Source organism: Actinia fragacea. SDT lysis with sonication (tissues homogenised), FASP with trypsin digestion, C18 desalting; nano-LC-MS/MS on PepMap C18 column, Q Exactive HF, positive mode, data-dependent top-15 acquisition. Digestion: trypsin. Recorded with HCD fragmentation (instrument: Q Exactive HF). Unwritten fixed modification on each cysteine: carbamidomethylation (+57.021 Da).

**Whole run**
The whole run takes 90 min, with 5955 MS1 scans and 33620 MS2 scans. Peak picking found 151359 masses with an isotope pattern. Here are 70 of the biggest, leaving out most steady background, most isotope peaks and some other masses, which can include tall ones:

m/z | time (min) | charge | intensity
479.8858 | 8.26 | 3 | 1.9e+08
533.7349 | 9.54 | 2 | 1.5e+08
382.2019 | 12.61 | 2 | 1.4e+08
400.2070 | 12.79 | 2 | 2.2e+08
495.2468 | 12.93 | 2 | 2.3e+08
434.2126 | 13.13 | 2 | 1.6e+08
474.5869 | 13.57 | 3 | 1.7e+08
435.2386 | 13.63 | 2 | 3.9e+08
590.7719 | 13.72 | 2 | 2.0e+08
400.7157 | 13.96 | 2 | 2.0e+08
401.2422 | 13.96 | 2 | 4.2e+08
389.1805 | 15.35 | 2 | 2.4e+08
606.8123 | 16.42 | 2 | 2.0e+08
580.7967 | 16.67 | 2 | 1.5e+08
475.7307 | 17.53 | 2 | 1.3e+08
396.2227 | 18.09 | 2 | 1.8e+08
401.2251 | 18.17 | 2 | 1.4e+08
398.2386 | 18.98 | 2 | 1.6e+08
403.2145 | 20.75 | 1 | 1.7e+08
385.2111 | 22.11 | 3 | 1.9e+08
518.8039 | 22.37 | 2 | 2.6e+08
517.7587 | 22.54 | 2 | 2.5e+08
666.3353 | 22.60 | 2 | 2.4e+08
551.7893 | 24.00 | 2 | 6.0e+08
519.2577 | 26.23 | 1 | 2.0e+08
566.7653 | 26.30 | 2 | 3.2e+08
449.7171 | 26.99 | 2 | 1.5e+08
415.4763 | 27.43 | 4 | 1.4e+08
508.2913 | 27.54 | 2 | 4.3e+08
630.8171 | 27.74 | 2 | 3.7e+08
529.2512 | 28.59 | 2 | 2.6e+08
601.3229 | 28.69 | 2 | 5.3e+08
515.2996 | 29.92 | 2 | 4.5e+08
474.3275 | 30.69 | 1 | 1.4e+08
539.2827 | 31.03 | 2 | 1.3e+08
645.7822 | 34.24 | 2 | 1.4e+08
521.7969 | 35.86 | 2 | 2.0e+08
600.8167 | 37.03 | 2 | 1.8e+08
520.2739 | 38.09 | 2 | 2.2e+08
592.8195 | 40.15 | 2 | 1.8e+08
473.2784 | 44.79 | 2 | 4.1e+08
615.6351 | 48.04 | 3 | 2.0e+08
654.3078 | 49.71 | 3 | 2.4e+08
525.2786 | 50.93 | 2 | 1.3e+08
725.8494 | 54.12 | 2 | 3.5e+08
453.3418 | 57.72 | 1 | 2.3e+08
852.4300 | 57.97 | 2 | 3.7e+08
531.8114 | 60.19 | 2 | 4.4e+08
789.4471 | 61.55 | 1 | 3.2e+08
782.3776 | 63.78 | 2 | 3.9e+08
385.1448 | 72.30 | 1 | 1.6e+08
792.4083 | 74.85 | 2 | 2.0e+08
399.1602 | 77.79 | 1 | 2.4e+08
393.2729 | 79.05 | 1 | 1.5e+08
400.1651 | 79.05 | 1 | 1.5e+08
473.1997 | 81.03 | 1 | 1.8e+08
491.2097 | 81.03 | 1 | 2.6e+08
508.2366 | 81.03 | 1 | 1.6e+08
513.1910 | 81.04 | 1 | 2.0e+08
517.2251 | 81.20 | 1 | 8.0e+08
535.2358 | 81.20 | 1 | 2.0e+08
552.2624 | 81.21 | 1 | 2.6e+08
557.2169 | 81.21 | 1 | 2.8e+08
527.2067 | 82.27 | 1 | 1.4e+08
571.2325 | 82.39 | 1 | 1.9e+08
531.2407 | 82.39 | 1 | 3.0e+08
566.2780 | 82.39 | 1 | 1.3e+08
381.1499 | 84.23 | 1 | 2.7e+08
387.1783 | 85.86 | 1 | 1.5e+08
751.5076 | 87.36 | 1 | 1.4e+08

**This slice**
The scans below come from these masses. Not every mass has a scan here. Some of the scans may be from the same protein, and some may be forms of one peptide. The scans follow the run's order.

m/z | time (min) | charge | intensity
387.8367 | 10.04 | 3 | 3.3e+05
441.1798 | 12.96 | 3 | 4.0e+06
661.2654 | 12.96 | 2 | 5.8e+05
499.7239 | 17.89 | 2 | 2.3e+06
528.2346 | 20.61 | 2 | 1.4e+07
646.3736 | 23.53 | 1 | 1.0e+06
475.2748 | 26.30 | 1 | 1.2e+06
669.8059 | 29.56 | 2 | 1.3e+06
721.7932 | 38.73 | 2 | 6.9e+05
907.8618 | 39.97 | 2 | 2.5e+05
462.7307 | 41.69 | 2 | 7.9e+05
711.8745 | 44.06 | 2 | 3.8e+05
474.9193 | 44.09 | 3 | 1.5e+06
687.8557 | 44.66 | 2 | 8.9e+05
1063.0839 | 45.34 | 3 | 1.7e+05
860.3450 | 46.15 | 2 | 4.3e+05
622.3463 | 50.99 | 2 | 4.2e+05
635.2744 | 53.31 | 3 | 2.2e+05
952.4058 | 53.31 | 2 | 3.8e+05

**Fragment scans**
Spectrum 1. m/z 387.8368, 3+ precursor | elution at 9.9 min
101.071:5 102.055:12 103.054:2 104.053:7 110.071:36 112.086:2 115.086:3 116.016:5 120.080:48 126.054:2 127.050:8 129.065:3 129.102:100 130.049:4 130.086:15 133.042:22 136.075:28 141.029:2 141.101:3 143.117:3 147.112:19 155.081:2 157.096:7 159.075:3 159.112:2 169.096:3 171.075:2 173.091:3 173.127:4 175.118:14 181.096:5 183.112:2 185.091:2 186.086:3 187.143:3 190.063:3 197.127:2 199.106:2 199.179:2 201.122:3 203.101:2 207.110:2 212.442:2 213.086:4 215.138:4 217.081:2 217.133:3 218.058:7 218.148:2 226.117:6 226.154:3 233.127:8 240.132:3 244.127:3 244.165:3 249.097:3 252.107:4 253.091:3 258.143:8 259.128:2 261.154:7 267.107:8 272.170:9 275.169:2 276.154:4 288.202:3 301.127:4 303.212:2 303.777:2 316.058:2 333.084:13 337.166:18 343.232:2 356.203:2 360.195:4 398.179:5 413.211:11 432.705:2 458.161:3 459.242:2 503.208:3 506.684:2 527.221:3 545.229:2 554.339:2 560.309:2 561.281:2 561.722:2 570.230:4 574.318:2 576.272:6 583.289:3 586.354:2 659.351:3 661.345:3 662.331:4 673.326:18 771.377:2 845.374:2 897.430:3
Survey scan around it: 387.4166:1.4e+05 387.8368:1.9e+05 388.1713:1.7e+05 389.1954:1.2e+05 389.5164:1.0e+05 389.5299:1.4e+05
Call: GVCGDPYHEK (99%)
Source protein: Uncharacterized protein LOC116290838 (LOC116290838, A0A6P8HMD9, Actinia tenebrosa)
Fragment assignments:
mz,ion
102.055,immonium E
110.071,immonium H
129.102,a2
130.086,y1-NH3
133.042,immonium C(cam)
136.075,immonium Y
147.112,y1
157.096,b2
185.091,DP-CO internal
190.063,CG-CO internal
207.110,y3^2
213.086,DP internal
218.058,CG internal
249.097,HE-H2O internal
258.143,y2-H2O
259.128,y2-NH3
267.107,HE internal
276.154,y2
301.127,YH internal
333.084,CGD internal
337.166,y5^2
398.179,PYH internal
413.211,y3
503.208,y8^2
527.221,PYHE internal
576.272,y4
673.326,y5
845.374,y7

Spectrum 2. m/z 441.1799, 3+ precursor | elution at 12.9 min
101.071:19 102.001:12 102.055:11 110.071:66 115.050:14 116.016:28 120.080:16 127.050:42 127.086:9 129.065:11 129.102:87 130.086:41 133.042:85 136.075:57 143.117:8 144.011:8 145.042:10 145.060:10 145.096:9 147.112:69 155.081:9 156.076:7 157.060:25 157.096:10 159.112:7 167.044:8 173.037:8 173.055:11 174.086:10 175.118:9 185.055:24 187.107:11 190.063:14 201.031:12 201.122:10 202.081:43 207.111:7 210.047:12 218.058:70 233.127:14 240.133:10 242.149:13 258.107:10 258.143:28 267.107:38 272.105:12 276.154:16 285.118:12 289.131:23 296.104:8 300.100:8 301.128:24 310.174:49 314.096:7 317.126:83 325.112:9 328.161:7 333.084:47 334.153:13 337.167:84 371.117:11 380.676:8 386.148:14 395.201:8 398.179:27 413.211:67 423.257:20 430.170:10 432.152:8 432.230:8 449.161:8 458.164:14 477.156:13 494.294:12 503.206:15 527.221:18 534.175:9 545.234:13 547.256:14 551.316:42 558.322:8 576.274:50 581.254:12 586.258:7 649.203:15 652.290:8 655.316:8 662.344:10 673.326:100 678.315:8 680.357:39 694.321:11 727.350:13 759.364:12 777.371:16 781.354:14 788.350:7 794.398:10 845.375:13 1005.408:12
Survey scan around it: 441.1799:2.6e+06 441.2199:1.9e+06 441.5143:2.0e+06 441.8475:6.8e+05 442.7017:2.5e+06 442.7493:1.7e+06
Relative to scan 1, the neutral mass is about 160.03 Da heavier. Shared peaks include that scan's y2, y3, y3^2, y4, y5, y5^2, y7 and y8^2. Shifted by that mass: scan 1's b2 to 317.126 (b3 here).
Call: CGVCGDPYHEK (99%)
Source protein: Uncharacterized protein LOC116290838 (LOC116290838, A0A6P8HMD9, Actinia tenebrosa)
Fragment assignments:
mz,ion
102.055,immonium E
110.071,immonium H
129.102,y1-H2O
130.086,y1-NH3
133.042,a1
136.075,immonium Y
145.060,GD-CO internal
147.112,y1
157.096,GV internal
173.055,GD internal
190.063,a2
207.111,y3^2
218.058,b2
258.143,y2-H2O
267.107,HE internal
276.154,y2
289.131,a3
301.128,YH internal
317.126,b3
328.161,y5-H2O^2
333.084,CGD internal
337.167,y5^2
395.201,y3-H2O
398.179,PYH internal
413.211,y3
430.170,YHE internal
432.152,VCGD internal
449.161,a4
477.156,b4
503.206,y8^2
527.221,PYHE internal
534.175,b5
576.274,y4
581.254,y10^2
649.203,b6
655.316,y5-H2O
673.326,y5
788.350,y6
845.375,y7
1005.408,y8

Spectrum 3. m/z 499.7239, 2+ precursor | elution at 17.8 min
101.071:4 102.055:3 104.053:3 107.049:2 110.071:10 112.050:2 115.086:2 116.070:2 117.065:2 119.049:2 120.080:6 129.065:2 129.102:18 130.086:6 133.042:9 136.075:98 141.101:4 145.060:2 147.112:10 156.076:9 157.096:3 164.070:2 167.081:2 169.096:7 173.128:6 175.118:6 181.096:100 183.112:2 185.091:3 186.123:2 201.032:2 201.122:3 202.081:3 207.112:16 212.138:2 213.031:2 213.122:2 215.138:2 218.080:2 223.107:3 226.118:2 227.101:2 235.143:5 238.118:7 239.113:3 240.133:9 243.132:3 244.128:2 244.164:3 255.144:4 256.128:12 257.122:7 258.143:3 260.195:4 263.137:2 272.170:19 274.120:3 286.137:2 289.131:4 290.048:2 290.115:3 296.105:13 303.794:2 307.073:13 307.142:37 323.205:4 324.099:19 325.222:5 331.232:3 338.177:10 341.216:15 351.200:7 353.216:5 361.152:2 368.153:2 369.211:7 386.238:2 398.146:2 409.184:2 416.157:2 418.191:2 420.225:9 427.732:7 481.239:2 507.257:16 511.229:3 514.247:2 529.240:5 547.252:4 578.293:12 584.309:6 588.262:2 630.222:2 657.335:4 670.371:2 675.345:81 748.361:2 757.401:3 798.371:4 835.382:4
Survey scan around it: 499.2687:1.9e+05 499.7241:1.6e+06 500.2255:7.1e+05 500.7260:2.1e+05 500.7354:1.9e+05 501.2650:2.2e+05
Call: YCPASICK (99%)
Source protein: Uncharacterized protein LOC116290838 (LOC116290838, A0A6P8HMD9, Actinia tenebrosa)
Fragment assignments:
mz,ion
129.102,y1-H2O
130.086,y1-NH3
133.042,immonium C(cam)
136.075,immonium Y
141.101,PA-CO internal
147.112,y1
169.096,PA internal
173.128,SI-CO internal
183.112,SI-H2O internal
201.122,SI internal
238.118,PAS-H2O internal
256.128,PAS internal
274.120,IC internal
289.131,y2-H2O
290.115,y2-NH3
296.105,a2
307.142,y2
324.099,b2
338.177,y6^2
361.152,SIC internal
369.211,PASI internal
409.184,y7-H2O^2
416.157,CPAS internal
418.191,y7^2
420.225,y3
507.257,y4
529.240,PASIC internal
578.293,y5
657.335,y6-H2O
675.345,y6
835.382,y7

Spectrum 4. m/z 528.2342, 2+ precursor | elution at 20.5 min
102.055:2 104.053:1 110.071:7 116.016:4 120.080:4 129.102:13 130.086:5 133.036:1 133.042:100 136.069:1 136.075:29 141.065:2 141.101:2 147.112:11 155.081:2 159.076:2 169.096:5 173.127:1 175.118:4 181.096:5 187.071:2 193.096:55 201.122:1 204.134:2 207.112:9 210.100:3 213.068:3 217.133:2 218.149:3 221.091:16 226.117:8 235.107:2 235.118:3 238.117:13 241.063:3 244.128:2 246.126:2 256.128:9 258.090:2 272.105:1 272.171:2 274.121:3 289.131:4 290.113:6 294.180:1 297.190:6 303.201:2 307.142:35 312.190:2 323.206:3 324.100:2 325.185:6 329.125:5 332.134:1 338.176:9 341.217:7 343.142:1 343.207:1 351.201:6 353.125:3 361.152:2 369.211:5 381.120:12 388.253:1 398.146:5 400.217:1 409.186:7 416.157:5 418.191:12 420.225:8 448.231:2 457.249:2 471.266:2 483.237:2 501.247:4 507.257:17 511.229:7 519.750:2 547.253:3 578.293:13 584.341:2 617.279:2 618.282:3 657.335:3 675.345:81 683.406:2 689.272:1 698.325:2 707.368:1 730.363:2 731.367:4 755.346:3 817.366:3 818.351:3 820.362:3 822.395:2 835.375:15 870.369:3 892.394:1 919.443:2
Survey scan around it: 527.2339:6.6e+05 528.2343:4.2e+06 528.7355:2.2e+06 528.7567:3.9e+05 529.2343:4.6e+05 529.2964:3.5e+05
Compared with scan 3, the neutral mass is about 57.02 Da heavier. Shared peaks include scan 3's y2, y3, y4, y5, y6, y6^2, y7 and y7^2. Moved by the same mass: scan 3's b2 to 381.120 (b3 here).
Call: GYCPASICK (99%)
Source protein: Uncharacterized protein LOC116290838 (LOC116290838, A0A6P8HMD9, Actinia tenebrosa)
Fragment assignments:
mz,ion
129.102,y1-H2O
130.086,y1-NH3
133.042,immonium C(cam)
136.075,immonium Y
141.065,AS-H2O internal
141.101,PA-CO internal
147.112,y1
159.076,AS internal
169.096,PA internal
173.127,SI-CO internal
193.096,a2
201.122,SI internal
221.091,b2
238.117,PAS-H2O internal
246.126,IC-CO internal
256.128,PAS internal
258.090,CP internal
274.121,IC internal
289.131,y2-H2O
290.113,y2-NH3
307.142,y2
324.100,YC internal
329.125,CPA internal
338.176,y6^2
343.142,SIC-H2O internal
353.125,a3
361.152,SIC internal
369.211,PASI internal
381.120,b3
409.186,y7-H2O^2
416.157,CPAS internal
418.191,y7^2
420.225,y3
507.257,y4
578.293,y5
657.335,y6-H2O
675.345,y6
817.366,y7-H2O
818.351,y7-NH3
835.375,y7

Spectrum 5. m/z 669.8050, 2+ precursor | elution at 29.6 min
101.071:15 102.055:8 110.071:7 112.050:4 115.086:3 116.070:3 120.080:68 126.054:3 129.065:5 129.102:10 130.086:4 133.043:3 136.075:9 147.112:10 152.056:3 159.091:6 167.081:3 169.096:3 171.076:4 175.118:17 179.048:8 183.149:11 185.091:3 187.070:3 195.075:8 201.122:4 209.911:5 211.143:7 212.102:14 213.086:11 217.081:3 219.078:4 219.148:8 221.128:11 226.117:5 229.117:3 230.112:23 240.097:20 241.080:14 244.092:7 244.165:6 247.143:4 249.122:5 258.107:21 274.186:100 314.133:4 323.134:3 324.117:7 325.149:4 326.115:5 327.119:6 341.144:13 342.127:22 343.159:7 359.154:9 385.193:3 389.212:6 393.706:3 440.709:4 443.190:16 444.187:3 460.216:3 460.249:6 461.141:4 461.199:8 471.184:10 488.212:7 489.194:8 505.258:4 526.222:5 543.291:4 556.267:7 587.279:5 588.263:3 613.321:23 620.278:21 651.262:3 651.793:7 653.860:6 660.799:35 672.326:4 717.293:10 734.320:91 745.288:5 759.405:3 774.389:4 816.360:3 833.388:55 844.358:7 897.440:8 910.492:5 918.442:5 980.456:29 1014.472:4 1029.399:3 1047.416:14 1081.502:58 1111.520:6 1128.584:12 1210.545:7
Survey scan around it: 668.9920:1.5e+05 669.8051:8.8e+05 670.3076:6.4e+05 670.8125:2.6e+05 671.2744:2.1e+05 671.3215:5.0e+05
Call: QETFVNCADVR (99%)
Source protein: Uncharacterized protein LOC116290838 (LOC116290838, A0A6P8HMD9, Actinia tenebrosa)
Fragment assignments:
mz,ion
101.071,a1
102.055,immonium E
120.080,immonium F
133.043,immonium C(cam)
175.118,y1
187.070,AD internal
219.148,FV-CO internal
221.128,TF-CO internal
230.112,a2
240.097,b2-H2O
241.080,b2-NH3
247.143,FV internal
249.122,TF internal
258.107,b2
274.186,y2
341.144,b3-H2O
342.127,b3-NH3
359.154,b3
389.212,y3
460.249,y4
461.141,NCAD internal
488.212,b4-H2O
489.194,b4-NH3
587.279,b5-H2O
588.263,b5-NH3
620.278,y5
660.799,prec-H2O^2
717.293,y6-NH3
734.320,y6
816.360,y7-NH3
833.388,y7
980.456,y8
1047.416,b9-H2O
1081.502,y9
1210.545,y10

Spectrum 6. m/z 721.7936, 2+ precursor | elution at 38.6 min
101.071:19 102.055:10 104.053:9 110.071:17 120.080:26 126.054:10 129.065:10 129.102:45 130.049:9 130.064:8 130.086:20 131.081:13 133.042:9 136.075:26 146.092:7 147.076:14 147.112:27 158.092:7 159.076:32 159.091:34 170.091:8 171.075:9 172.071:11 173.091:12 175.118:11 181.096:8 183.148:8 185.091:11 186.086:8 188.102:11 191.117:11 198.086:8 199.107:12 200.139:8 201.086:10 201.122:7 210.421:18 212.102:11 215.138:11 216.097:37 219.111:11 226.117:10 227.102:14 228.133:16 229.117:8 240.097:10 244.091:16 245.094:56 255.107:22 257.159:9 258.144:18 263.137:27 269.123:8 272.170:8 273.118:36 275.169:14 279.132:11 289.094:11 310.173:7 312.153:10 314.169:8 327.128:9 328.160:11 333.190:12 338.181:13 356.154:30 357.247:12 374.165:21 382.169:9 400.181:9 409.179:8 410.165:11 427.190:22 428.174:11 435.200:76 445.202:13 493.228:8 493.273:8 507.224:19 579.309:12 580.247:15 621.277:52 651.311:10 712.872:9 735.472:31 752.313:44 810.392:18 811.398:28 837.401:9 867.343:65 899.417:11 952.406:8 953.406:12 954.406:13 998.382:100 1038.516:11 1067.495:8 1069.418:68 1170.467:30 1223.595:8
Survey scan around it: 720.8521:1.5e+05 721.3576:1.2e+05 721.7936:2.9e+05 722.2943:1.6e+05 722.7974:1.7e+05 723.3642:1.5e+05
Call: TGNTAMDMWCQK (99%)
Source protein: Uncharacterized protein LOC116290838 (LOC116290838, A0A6P8HMD9, Actinia tenebrosa)
Fragment assignments:
mz,ion
101.071,immonium Q
104.053,immonium M
129.102,y1-H2O
130.086,y1-NH3
131.081,a2
133.042,immonium C(cam)
147.112,y1
159.076,b2
159.091,immonium W
172.071,GN internal
173.091,TA internal
188.102,NT-CO internal
198.086,NT-H2O internal
216.097,NT internal
255.107,b3-H2O
257.159,y2-H2O
258.144,y2-NH3
273.118,b3
275.169,y2
289.094,CQ internal
356.154,b4-H2O
374.165,b4
427.190,b5-H2O
428.174,b5-NH3
435.200,y3
445.202,b5
621.277,y4
752.313,y5
867.343,y6
998.382,y7
1069.418,y8
1170.467,y9

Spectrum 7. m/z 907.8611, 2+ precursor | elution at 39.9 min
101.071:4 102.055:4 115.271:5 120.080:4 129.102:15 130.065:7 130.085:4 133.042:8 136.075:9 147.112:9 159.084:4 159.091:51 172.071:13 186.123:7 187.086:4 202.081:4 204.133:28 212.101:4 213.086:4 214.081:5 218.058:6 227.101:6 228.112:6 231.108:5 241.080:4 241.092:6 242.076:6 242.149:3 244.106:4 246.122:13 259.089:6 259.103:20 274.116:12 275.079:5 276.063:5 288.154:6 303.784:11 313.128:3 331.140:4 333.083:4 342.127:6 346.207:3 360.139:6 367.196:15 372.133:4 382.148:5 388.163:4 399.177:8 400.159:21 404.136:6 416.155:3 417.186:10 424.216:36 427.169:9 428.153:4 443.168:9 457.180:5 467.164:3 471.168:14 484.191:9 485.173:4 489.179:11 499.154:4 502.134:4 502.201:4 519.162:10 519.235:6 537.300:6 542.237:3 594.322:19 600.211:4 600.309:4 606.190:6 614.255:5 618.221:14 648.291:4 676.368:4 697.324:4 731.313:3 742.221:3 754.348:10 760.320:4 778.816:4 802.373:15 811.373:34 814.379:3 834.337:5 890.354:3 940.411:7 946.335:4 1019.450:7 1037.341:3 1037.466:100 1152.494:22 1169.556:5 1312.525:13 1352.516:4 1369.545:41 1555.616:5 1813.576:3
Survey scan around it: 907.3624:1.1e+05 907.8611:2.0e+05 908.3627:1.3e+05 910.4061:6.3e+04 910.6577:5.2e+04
Call: NSWDCDPEGCGLGYGK (99%)
Source protein: Uncharacterized protein LOC116290838 (LOC116290838, A0A6P8HMD9, Actinia tenebrosa)
Fragment assignments:
mz,ion
102.055,immonium E
129.102,y1-H2O
130.085,y1-NH3
133.042,immonium C(cam)
136.075,immonium Y
147.112,y1
159.091,immonium W
186.123,y2-H2O
202.081,b2
204.133,y2
213.086,DP internal
218.058,GC internal
227.101,PE internal
246.122,SW-CO internal
274.116,SW internal
275.079,GCG internal
276.063,DC internal
331.140,CGL internal
342.127,DPE internal
367.196,y3
388.163,b3
424.216,y4
485.173,b4-H2O
519.235,y10^2
537.300,y5
594.322,y6
614.255,PEGCGL internal
754.348,y7
811.373,y8
940.411,y9
1019.450,y10-H2O
1037.466,y10
1152.494,y11
1312.525,y12

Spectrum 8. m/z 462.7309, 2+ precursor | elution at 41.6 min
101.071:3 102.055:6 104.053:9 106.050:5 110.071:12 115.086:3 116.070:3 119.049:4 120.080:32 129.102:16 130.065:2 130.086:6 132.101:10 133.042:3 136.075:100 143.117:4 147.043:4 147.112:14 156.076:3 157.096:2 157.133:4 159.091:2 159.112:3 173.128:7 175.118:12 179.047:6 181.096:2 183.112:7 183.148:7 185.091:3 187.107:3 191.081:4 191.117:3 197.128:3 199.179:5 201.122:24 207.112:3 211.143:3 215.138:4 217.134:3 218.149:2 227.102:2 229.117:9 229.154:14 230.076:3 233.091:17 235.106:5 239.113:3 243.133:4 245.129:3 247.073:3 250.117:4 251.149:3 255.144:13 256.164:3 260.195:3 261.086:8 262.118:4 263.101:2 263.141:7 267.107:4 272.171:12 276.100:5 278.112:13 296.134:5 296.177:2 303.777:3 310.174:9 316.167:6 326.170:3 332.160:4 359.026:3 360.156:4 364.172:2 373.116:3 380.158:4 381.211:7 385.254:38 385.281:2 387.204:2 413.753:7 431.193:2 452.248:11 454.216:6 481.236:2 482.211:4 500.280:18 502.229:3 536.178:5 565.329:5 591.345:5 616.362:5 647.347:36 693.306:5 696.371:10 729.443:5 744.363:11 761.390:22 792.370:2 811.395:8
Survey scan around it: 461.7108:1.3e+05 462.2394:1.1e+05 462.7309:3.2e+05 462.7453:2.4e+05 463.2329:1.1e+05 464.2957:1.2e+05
Call: YNFDLPR (99%)
Source protein: Kynureninase (LOC116286476, A0A6P8GX72, Actinia tenebrosa)
Fragment assignments:
mz,ion
120.080,immonium F
136.075,immonium Y
175.118,y1
183.148,LP-CO internal
201.122,DL-CO internal
211.143,LP internal
229.117,DL internal
235.106,FD-CO internal
250.117,a2
255.144,y2-NH3
261.086,b2-NH3
262.118,NF internal
263.101,FD internal
272.171,y2
278.112,b2
326.170,DLP internal
385.254,y3
454.216,prec-NH3^2
500.280,y4
647.347,y5
744.363,y6-NH3
761.390,y6

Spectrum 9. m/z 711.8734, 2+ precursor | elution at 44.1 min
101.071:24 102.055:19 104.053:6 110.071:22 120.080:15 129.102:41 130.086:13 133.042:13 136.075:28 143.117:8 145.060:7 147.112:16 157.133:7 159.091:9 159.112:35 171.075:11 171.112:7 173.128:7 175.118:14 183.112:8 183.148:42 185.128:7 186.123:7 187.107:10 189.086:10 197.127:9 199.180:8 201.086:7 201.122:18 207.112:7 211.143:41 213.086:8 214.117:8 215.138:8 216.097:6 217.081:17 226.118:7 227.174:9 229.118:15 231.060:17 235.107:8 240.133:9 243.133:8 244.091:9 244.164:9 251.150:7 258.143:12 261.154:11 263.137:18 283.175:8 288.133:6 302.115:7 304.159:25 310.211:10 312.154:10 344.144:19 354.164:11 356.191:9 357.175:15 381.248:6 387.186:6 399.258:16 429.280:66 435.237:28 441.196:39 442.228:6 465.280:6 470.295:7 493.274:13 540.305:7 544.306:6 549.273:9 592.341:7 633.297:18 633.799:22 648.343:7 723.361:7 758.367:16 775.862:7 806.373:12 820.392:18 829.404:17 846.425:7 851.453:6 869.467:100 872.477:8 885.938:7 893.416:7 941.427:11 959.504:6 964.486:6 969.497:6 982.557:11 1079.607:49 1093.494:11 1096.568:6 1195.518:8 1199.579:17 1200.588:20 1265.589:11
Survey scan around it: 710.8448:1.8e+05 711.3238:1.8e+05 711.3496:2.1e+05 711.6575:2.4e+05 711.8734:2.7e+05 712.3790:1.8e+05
Call: DDLPLPLDDPGKK (99%)
Source protein: LOW QUALITY PROTEIN: MAM and LDL-receptor class A domain-containing protein 2-like (LOC116291549, A0A6P8HPJ0, Actinia tenebrosa)
Fragment assignments:
mz,ion
129.102,y1-H2O
130.086,y1-NH3
147.112,y1
231.060,b2
283.175,PGK internal
344.144,b3
429.280,y4
435.237,y8^2
441.196,b4
540.305,y10^2
544.306,y5
851.453,y8-H2O
869.467,y8
982.557,y9
1079.607,y10

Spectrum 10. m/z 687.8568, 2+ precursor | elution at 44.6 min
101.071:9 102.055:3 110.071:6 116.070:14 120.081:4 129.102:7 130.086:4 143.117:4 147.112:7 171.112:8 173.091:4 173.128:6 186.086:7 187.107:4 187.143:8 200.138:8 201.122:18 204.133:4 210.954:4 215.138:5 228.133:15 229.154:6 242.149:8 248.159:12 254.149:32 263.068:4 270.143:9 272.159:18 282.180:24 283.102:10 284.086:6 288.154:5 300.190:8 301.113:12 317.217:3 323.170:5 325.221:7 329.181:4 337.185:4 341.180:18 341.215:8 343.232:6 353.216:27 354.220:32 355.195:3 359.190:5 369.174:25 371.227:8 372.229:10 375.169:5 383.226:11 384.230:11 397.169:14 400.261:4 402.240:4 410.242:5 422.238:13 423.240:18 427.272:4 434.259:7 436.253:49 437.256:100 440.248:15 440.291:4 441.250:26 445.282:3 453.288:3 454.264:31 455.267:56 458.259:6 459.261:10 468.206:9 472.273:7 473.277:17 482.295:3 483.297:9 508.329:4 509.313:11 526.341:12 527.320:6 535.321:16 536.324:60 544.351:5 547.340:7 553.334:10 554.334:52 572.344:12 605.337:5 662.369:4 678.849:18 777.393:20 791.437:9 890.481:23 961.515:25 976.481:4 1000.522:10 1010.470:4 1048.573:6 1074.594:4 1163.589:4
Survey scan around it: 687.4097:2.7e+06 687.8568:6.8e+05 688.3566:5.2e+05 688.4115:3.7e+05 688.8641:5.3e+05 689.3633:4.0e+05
Call: QGDIAIDDISVTK (99%)
Source protein: LOW QUALITY PROTEIN: MAM and LDL-receptor class A domain-containing protein 2-like (LOC116291549, A0A6P8HPJ0, Actinia tenebrosa)
Fragment assignments:
mz,ion
101.071,a1
129.102,y1-H2O
130.086,y1-NH3
147.112,y1
186.086,b2
248.159,y2
283.102,b3-H2O
284.086,b3-NH3
301.113,b3
397.169,b4-NH3
434.259,y4
468.206,b5-NH3
547.340,y5
662.369,y6
678.849,prec-H2O^2
777.393,y7
890.481,y8
961.515,y9
1010.470,b10-H2O
1074.594,y10

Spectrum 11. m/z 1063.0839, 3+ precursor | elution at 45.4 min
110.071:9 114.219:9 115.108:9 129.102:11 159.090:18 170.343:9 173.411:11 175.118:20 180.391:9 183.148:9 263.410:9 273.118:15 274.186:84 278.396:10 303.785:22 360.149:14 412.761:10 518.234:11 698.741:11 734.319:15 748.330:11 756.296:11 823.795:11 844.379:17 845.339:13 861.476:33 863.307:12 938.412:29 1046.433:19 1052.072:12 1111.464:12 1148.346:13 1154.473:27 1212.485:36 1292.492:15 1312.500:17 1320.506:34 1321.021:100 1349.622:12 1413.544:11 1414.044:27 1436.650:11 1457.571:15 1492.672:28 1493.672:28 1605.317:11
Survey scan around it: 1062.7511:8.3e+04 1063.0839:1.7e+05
Call: TGNSWGCDSEGCGMGHGPQ[+0.9840]ETFVNCADVR as its M+1 isotope (65%); TGNSWGCDSEGCGMGHGPQETFVNCADVR as its M+2 isotope (20%); other (15%)
Source protein: Uncharacterized protein LOC116290838 (LOC116290838, A0A6P8HMD9, Actinia tenebrosa)
Fragment assignments for the leading candidate:
mz,ion
110.071,immonium H
159.090,immonium W
175.118,y1
273.118,b3
274.186,y2
360.149,b4
734.319,y6
844.379,y15^2
938.412,y17^2
1111.464,y20^2
1212.485,y22^2
1292.492,y23^2
1312.500,y24-NH3^2
1321.021,y24^2
1414.044,y25^2
1436.650,y12
1457.571,y26^2
1493.672,y13

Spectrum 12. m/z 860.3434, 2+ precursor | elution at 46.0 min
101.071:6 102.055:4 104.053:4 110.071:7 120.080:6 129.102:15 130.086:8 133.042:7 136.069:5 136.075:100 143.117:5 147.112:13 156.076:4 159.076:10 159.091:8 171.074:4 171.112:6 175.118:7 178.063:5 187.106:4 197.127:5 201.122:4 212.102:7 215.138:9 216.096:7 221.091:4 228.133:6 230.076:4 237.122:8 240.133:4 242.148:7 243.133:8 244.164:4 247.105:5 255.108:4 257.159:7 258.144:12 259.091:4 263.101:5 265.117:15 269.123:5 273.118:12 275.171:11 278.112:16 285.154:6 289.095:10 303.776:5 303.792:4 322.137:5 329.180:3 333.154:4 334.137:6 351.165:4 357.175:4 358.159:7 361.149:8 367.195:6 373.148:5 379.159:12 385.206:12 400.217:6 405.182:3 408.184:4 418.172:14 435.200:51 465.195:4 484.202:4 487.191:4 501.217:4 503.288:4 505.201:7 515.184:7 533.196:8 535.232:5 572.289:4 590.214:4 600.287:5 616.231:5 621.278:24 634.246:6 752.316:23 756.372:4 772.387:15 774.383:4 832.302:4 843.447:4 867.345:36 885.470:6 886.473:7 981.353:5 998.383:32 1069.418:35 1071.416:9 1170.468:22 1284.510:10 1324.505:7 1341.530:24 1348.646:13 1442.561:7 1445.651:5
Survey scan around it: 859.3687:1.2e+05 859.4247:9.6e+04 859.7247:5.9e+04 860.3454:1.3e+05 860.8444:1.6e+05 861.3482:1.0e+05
Relative to scan 6, the neutral mass is about 277.10 Da heavier. The peaks in common include scan 6's y2, y3, y4, y5, y6, y7, y8 and y9.
Call: GGYTGNTAMDMWCQK (99%)
Source protein: Uncharacterized protein LOC116290838 (LOC116290838, A0A6P8HMD9, Actinia tenebrosa)
Fragment assignments:
mz,ion
101.071,immonium Q
104.053,immonium M
129.102,y1-H2O
130.086,y1-NH3
133.042,immonium C(cam)
136.075,immonium Y
147.112,y1
159.076,TG internal
159.091,immonium W
216.096,NT internal
221.091,GY internal
237.122,YT-CO internal
247.105,YT-H2O internal
255.108,TGN-H2O internal
257.159,y2-H2O
258.144,y2-NH3
265.117,YT internal
273.118,TGN internal
275.171,y2
278.112,b3
289.095,CQ internal
322.137,GYT internal
351.165,a4
361.149,b4-H2O
379.159,b4
418.172,b5-H2O
435.200,y3
533.196,b6-NH3
621.278,y4
634.246,b7-NH3
752.316,y5
867.345,y6
981.353,y7-NH3
998.383,y7
1069.418,y8
1170.468,y9
1284.510,y10
1324.505,y11-NH3
1341.530,y11

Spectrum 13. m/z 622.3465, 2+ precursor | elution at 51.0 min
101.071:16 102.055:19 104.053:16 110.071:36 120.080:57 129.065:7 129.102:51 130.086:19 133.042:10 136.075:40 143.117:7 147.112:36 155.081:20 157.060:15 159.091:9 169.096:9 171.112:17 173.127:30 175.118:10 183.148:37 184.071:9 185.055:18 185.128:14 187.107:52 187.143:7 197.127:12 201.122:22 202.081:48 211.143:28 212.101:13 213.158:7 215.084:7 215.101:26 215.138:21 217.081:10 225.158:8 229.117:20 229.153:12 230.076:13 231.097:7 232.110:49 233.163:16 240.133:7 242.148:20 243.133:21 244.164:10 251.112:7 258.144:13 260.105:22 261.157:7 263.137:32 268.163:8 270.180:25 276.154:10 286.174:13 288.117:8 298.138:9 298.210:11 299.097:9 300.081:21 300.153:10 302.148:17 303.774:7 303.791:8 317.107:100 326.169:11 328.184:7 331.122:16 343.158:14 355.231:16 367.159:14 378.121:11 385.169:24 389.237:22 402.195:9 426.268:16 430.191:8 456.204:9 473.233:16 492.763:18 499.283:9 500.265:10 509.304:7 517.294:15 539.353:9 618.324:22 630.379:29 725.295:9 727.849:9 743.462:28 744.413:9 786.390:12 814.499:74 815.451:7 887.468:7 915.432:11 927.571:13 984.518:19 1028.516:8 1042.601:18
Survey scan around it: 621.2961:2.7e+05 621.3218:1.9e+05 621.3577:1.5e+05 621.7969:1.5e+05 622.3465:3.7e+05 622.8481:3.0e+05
Call: SNDIALLQLEK (99%)
Source protein: LOW QUALITY PROTEIN: MAM and LDL-receptor class A domain-containing protein 2-like (LOC116291549, A0A6P8HPJ0, Actinia tenebrosa)
Fragment assignments:
mz,ion
101.071,immonium Q
102.055,immonium E
129.102,y1-H2O
130.086,y1-NH3
147.112,y1
184.071,b2-H2O
185.055,b2-NH3
202.081,b2
258.144,y2-H2O
276.154,y2
298.210,IAL internal
299.097,b3-H2O
300.081,b3-NH3
300.153,DIA internal
317.107,b3
343.158,NDI internal
355.231,LLQ internal
389.237,y3
402.195,a4
426.268,ALLQ internal
430.191,b4
499.283,y4-H2O
500.265,y4-NH3
517.294,y4
630.379,y5
743.462,y6
814.499,y7
1042.601,y9

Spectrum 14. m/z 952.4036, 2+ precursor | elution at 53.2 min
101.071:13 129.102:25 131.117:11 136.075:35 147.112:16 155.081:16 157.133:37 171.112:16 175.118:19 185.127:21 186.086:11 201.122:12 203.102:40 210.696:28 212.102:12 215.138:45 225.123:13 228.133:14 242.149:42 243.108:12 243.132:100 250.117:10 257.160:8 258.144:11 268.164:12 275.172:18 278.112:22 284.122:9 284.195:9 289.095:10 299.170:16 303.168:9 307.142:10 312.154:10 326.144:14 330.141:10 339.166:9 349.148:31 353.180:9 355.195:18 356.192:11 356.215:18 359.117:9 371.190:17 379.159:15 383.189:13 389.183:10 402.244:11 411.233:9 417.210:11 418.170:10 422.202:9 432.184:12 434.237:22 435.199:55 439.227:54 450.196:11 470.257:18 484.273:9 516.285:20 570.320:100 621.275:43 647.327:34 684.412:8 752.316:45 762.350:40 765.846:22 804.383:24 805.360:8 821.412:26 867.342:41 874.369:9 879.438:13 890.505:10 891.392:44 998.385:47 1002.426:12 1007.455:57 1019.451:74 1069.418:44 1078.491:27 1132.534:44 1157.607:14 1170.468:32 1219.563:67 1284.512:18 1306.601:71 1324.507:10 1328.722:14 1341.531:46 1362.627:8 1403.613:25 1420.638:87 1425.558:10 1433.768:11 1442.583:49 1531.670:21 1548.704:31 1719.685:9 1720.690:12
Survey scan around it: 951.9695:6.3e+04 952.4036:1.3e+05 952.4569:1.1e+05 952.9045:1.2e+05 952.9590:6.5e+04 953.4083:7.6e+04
Relative to scan 12, the neutral mass is about 184.12 Da heavier. Recurring here: that scan's y4, y5, y6, y7, y8, y9, y10 and y11.
Call: AIGGYTGNTAMDMWCQK (99%)
Source protein: Uncharacterized protein LOC116290838 (LOC116290838, A0A6P8HMD9, Actinia tenebrosa)
Fragment assignments:
mz,ion
101.071,immonium Q
129.102,y1-H2O
136.075,immonium Y
147.112,y1
157.133,a2
185.127,b2
228.133,IGG internal
242.149,b3
257.160,y2-H2O
258.144,y2-NH3
275.172,y2
278.112,GGY internal
299.170,b4
379.159,GGYT internal
418.170,y3-NH3
435.199,y3
621.275,y4
752.316,y5
867.342,y6
998.385,y7
1019.451,b11-H2O
1069.418,y8
1170.468,y9
1284.512,y10
1324.507,y11-NH3
1341.531,y11
1425.558,y12-NH3
1442.583,y12
1719.685,y15
1720.690,y15 iso1

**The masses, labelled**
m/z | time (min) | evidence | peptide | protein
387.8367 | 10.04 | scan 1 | GVCGDPYHEK | Uncharacterized protein LOC116290838 (A0A6P8HMD9)
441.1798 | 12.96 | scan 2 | CGVCGDPYHEK | Uncharacterized protein LOC116290838 (A0A6P8HMD9)
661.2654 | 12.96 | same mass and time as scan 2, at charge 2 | CGVCGDPYHEK | Uncharacterized protein LOC116290838 (A0A6P8HMD9)
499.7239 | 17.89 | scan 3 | YCPASICK | Uncharacterized protein LOC116290838 (A0A6P8HMD9)
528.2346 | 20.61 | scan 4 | GYCPASICK | Uncharacterized protein LOC116290838 (A0A6P8HMD9)
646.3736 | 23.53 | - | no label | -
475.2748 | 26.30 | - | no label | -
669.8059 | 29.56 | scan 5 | QETFVNCADVR | Uncharacterized protein LOC116290838 (A0A6P8HMD9)
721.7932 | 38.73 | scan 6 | TGNTAMDMWCQK | Uncharacterized protein LOC116290838 (A0A6P8HMD9)
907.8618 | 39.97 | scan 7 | NSWDCDPEGCGLGYGK | Uncharacterized protein LOC116290838 (A0A6P8HMD9)
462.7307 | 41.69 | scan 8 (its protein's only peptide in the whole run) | YNFDLPR | Kynureninase (A0A6P8GX72) (rests on one peptide)
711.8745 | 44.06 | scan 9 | DDLPLPLDDPGKK | LOW QUALITY PROTEIN: MAM and LDL-receptor class A domain-containing protein 2-like (A0A6P8HPJ0)
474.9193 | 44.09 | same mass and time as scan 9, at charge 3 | DDLPLPLDDPGKK | LOW QUALITY PROTEIN: MAM and LDL-receptor class A domain-containing protein 2-like (A0A6P8HPJ0)
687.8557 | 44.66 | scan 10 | QGDIAIDDISVTK | LOW QUALITY PROTEIN: MAM and LDL-receptor class A domain-containing protein 2-like (A0A6P8HPJ0)
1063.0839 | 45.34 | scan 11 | TGNSWGCDSEGCGMGHGPQ[+0.9840]ETFVNCADVR as its M+1 isotope (uncertain) | Uncharacterized protein LOC116290838 (A0A6P8HMD9)
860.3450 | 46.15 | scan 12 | GGYTGNTAMDMWCQK | Uncharacterized protein LOC116290838 (A0A6P8HMD9)
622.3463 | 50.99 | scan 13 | SNDIALLQLEK | LOW QUALITY PROTEIN: MAM and LDL-receptor class A domain-containing protein 2-like (A0A6P8HPJ0)
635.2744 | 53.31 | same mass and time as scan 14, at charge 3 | AIGGYTGNTAMDMWCQK | Uncharacterized protein LOC116290838 (A0A6P8HMD9)
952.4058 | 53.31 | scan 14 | AIGGYTGNTAMDMWCQK | Uncharacterized protein LOC116290838 (A0A6P8HMD9)

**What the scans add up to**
- Scans 1, 2, 3, 4, 5, 6, 7, 11, 12 and 14: 10 peptides of Uncharacterized protein LOC116290838 (LOC116290838, A0A6P8HMD9, Actinia tenebrosa). These scans cover residues 70-80, 184-210, 254-270, 275-283 and 481-509 of its 576 residues.
- Scans 9, 10 and 13: 3 peptides of LOW QUALITY PROTEIN: MAM and LDL-receptor class A domain-containing protein 2-like (LOC116291549, A0A6P8HPJ0, Actinia tenebrosa). These scans cover residues 86-96, 384-396 and 534-546 of its 1138 residues.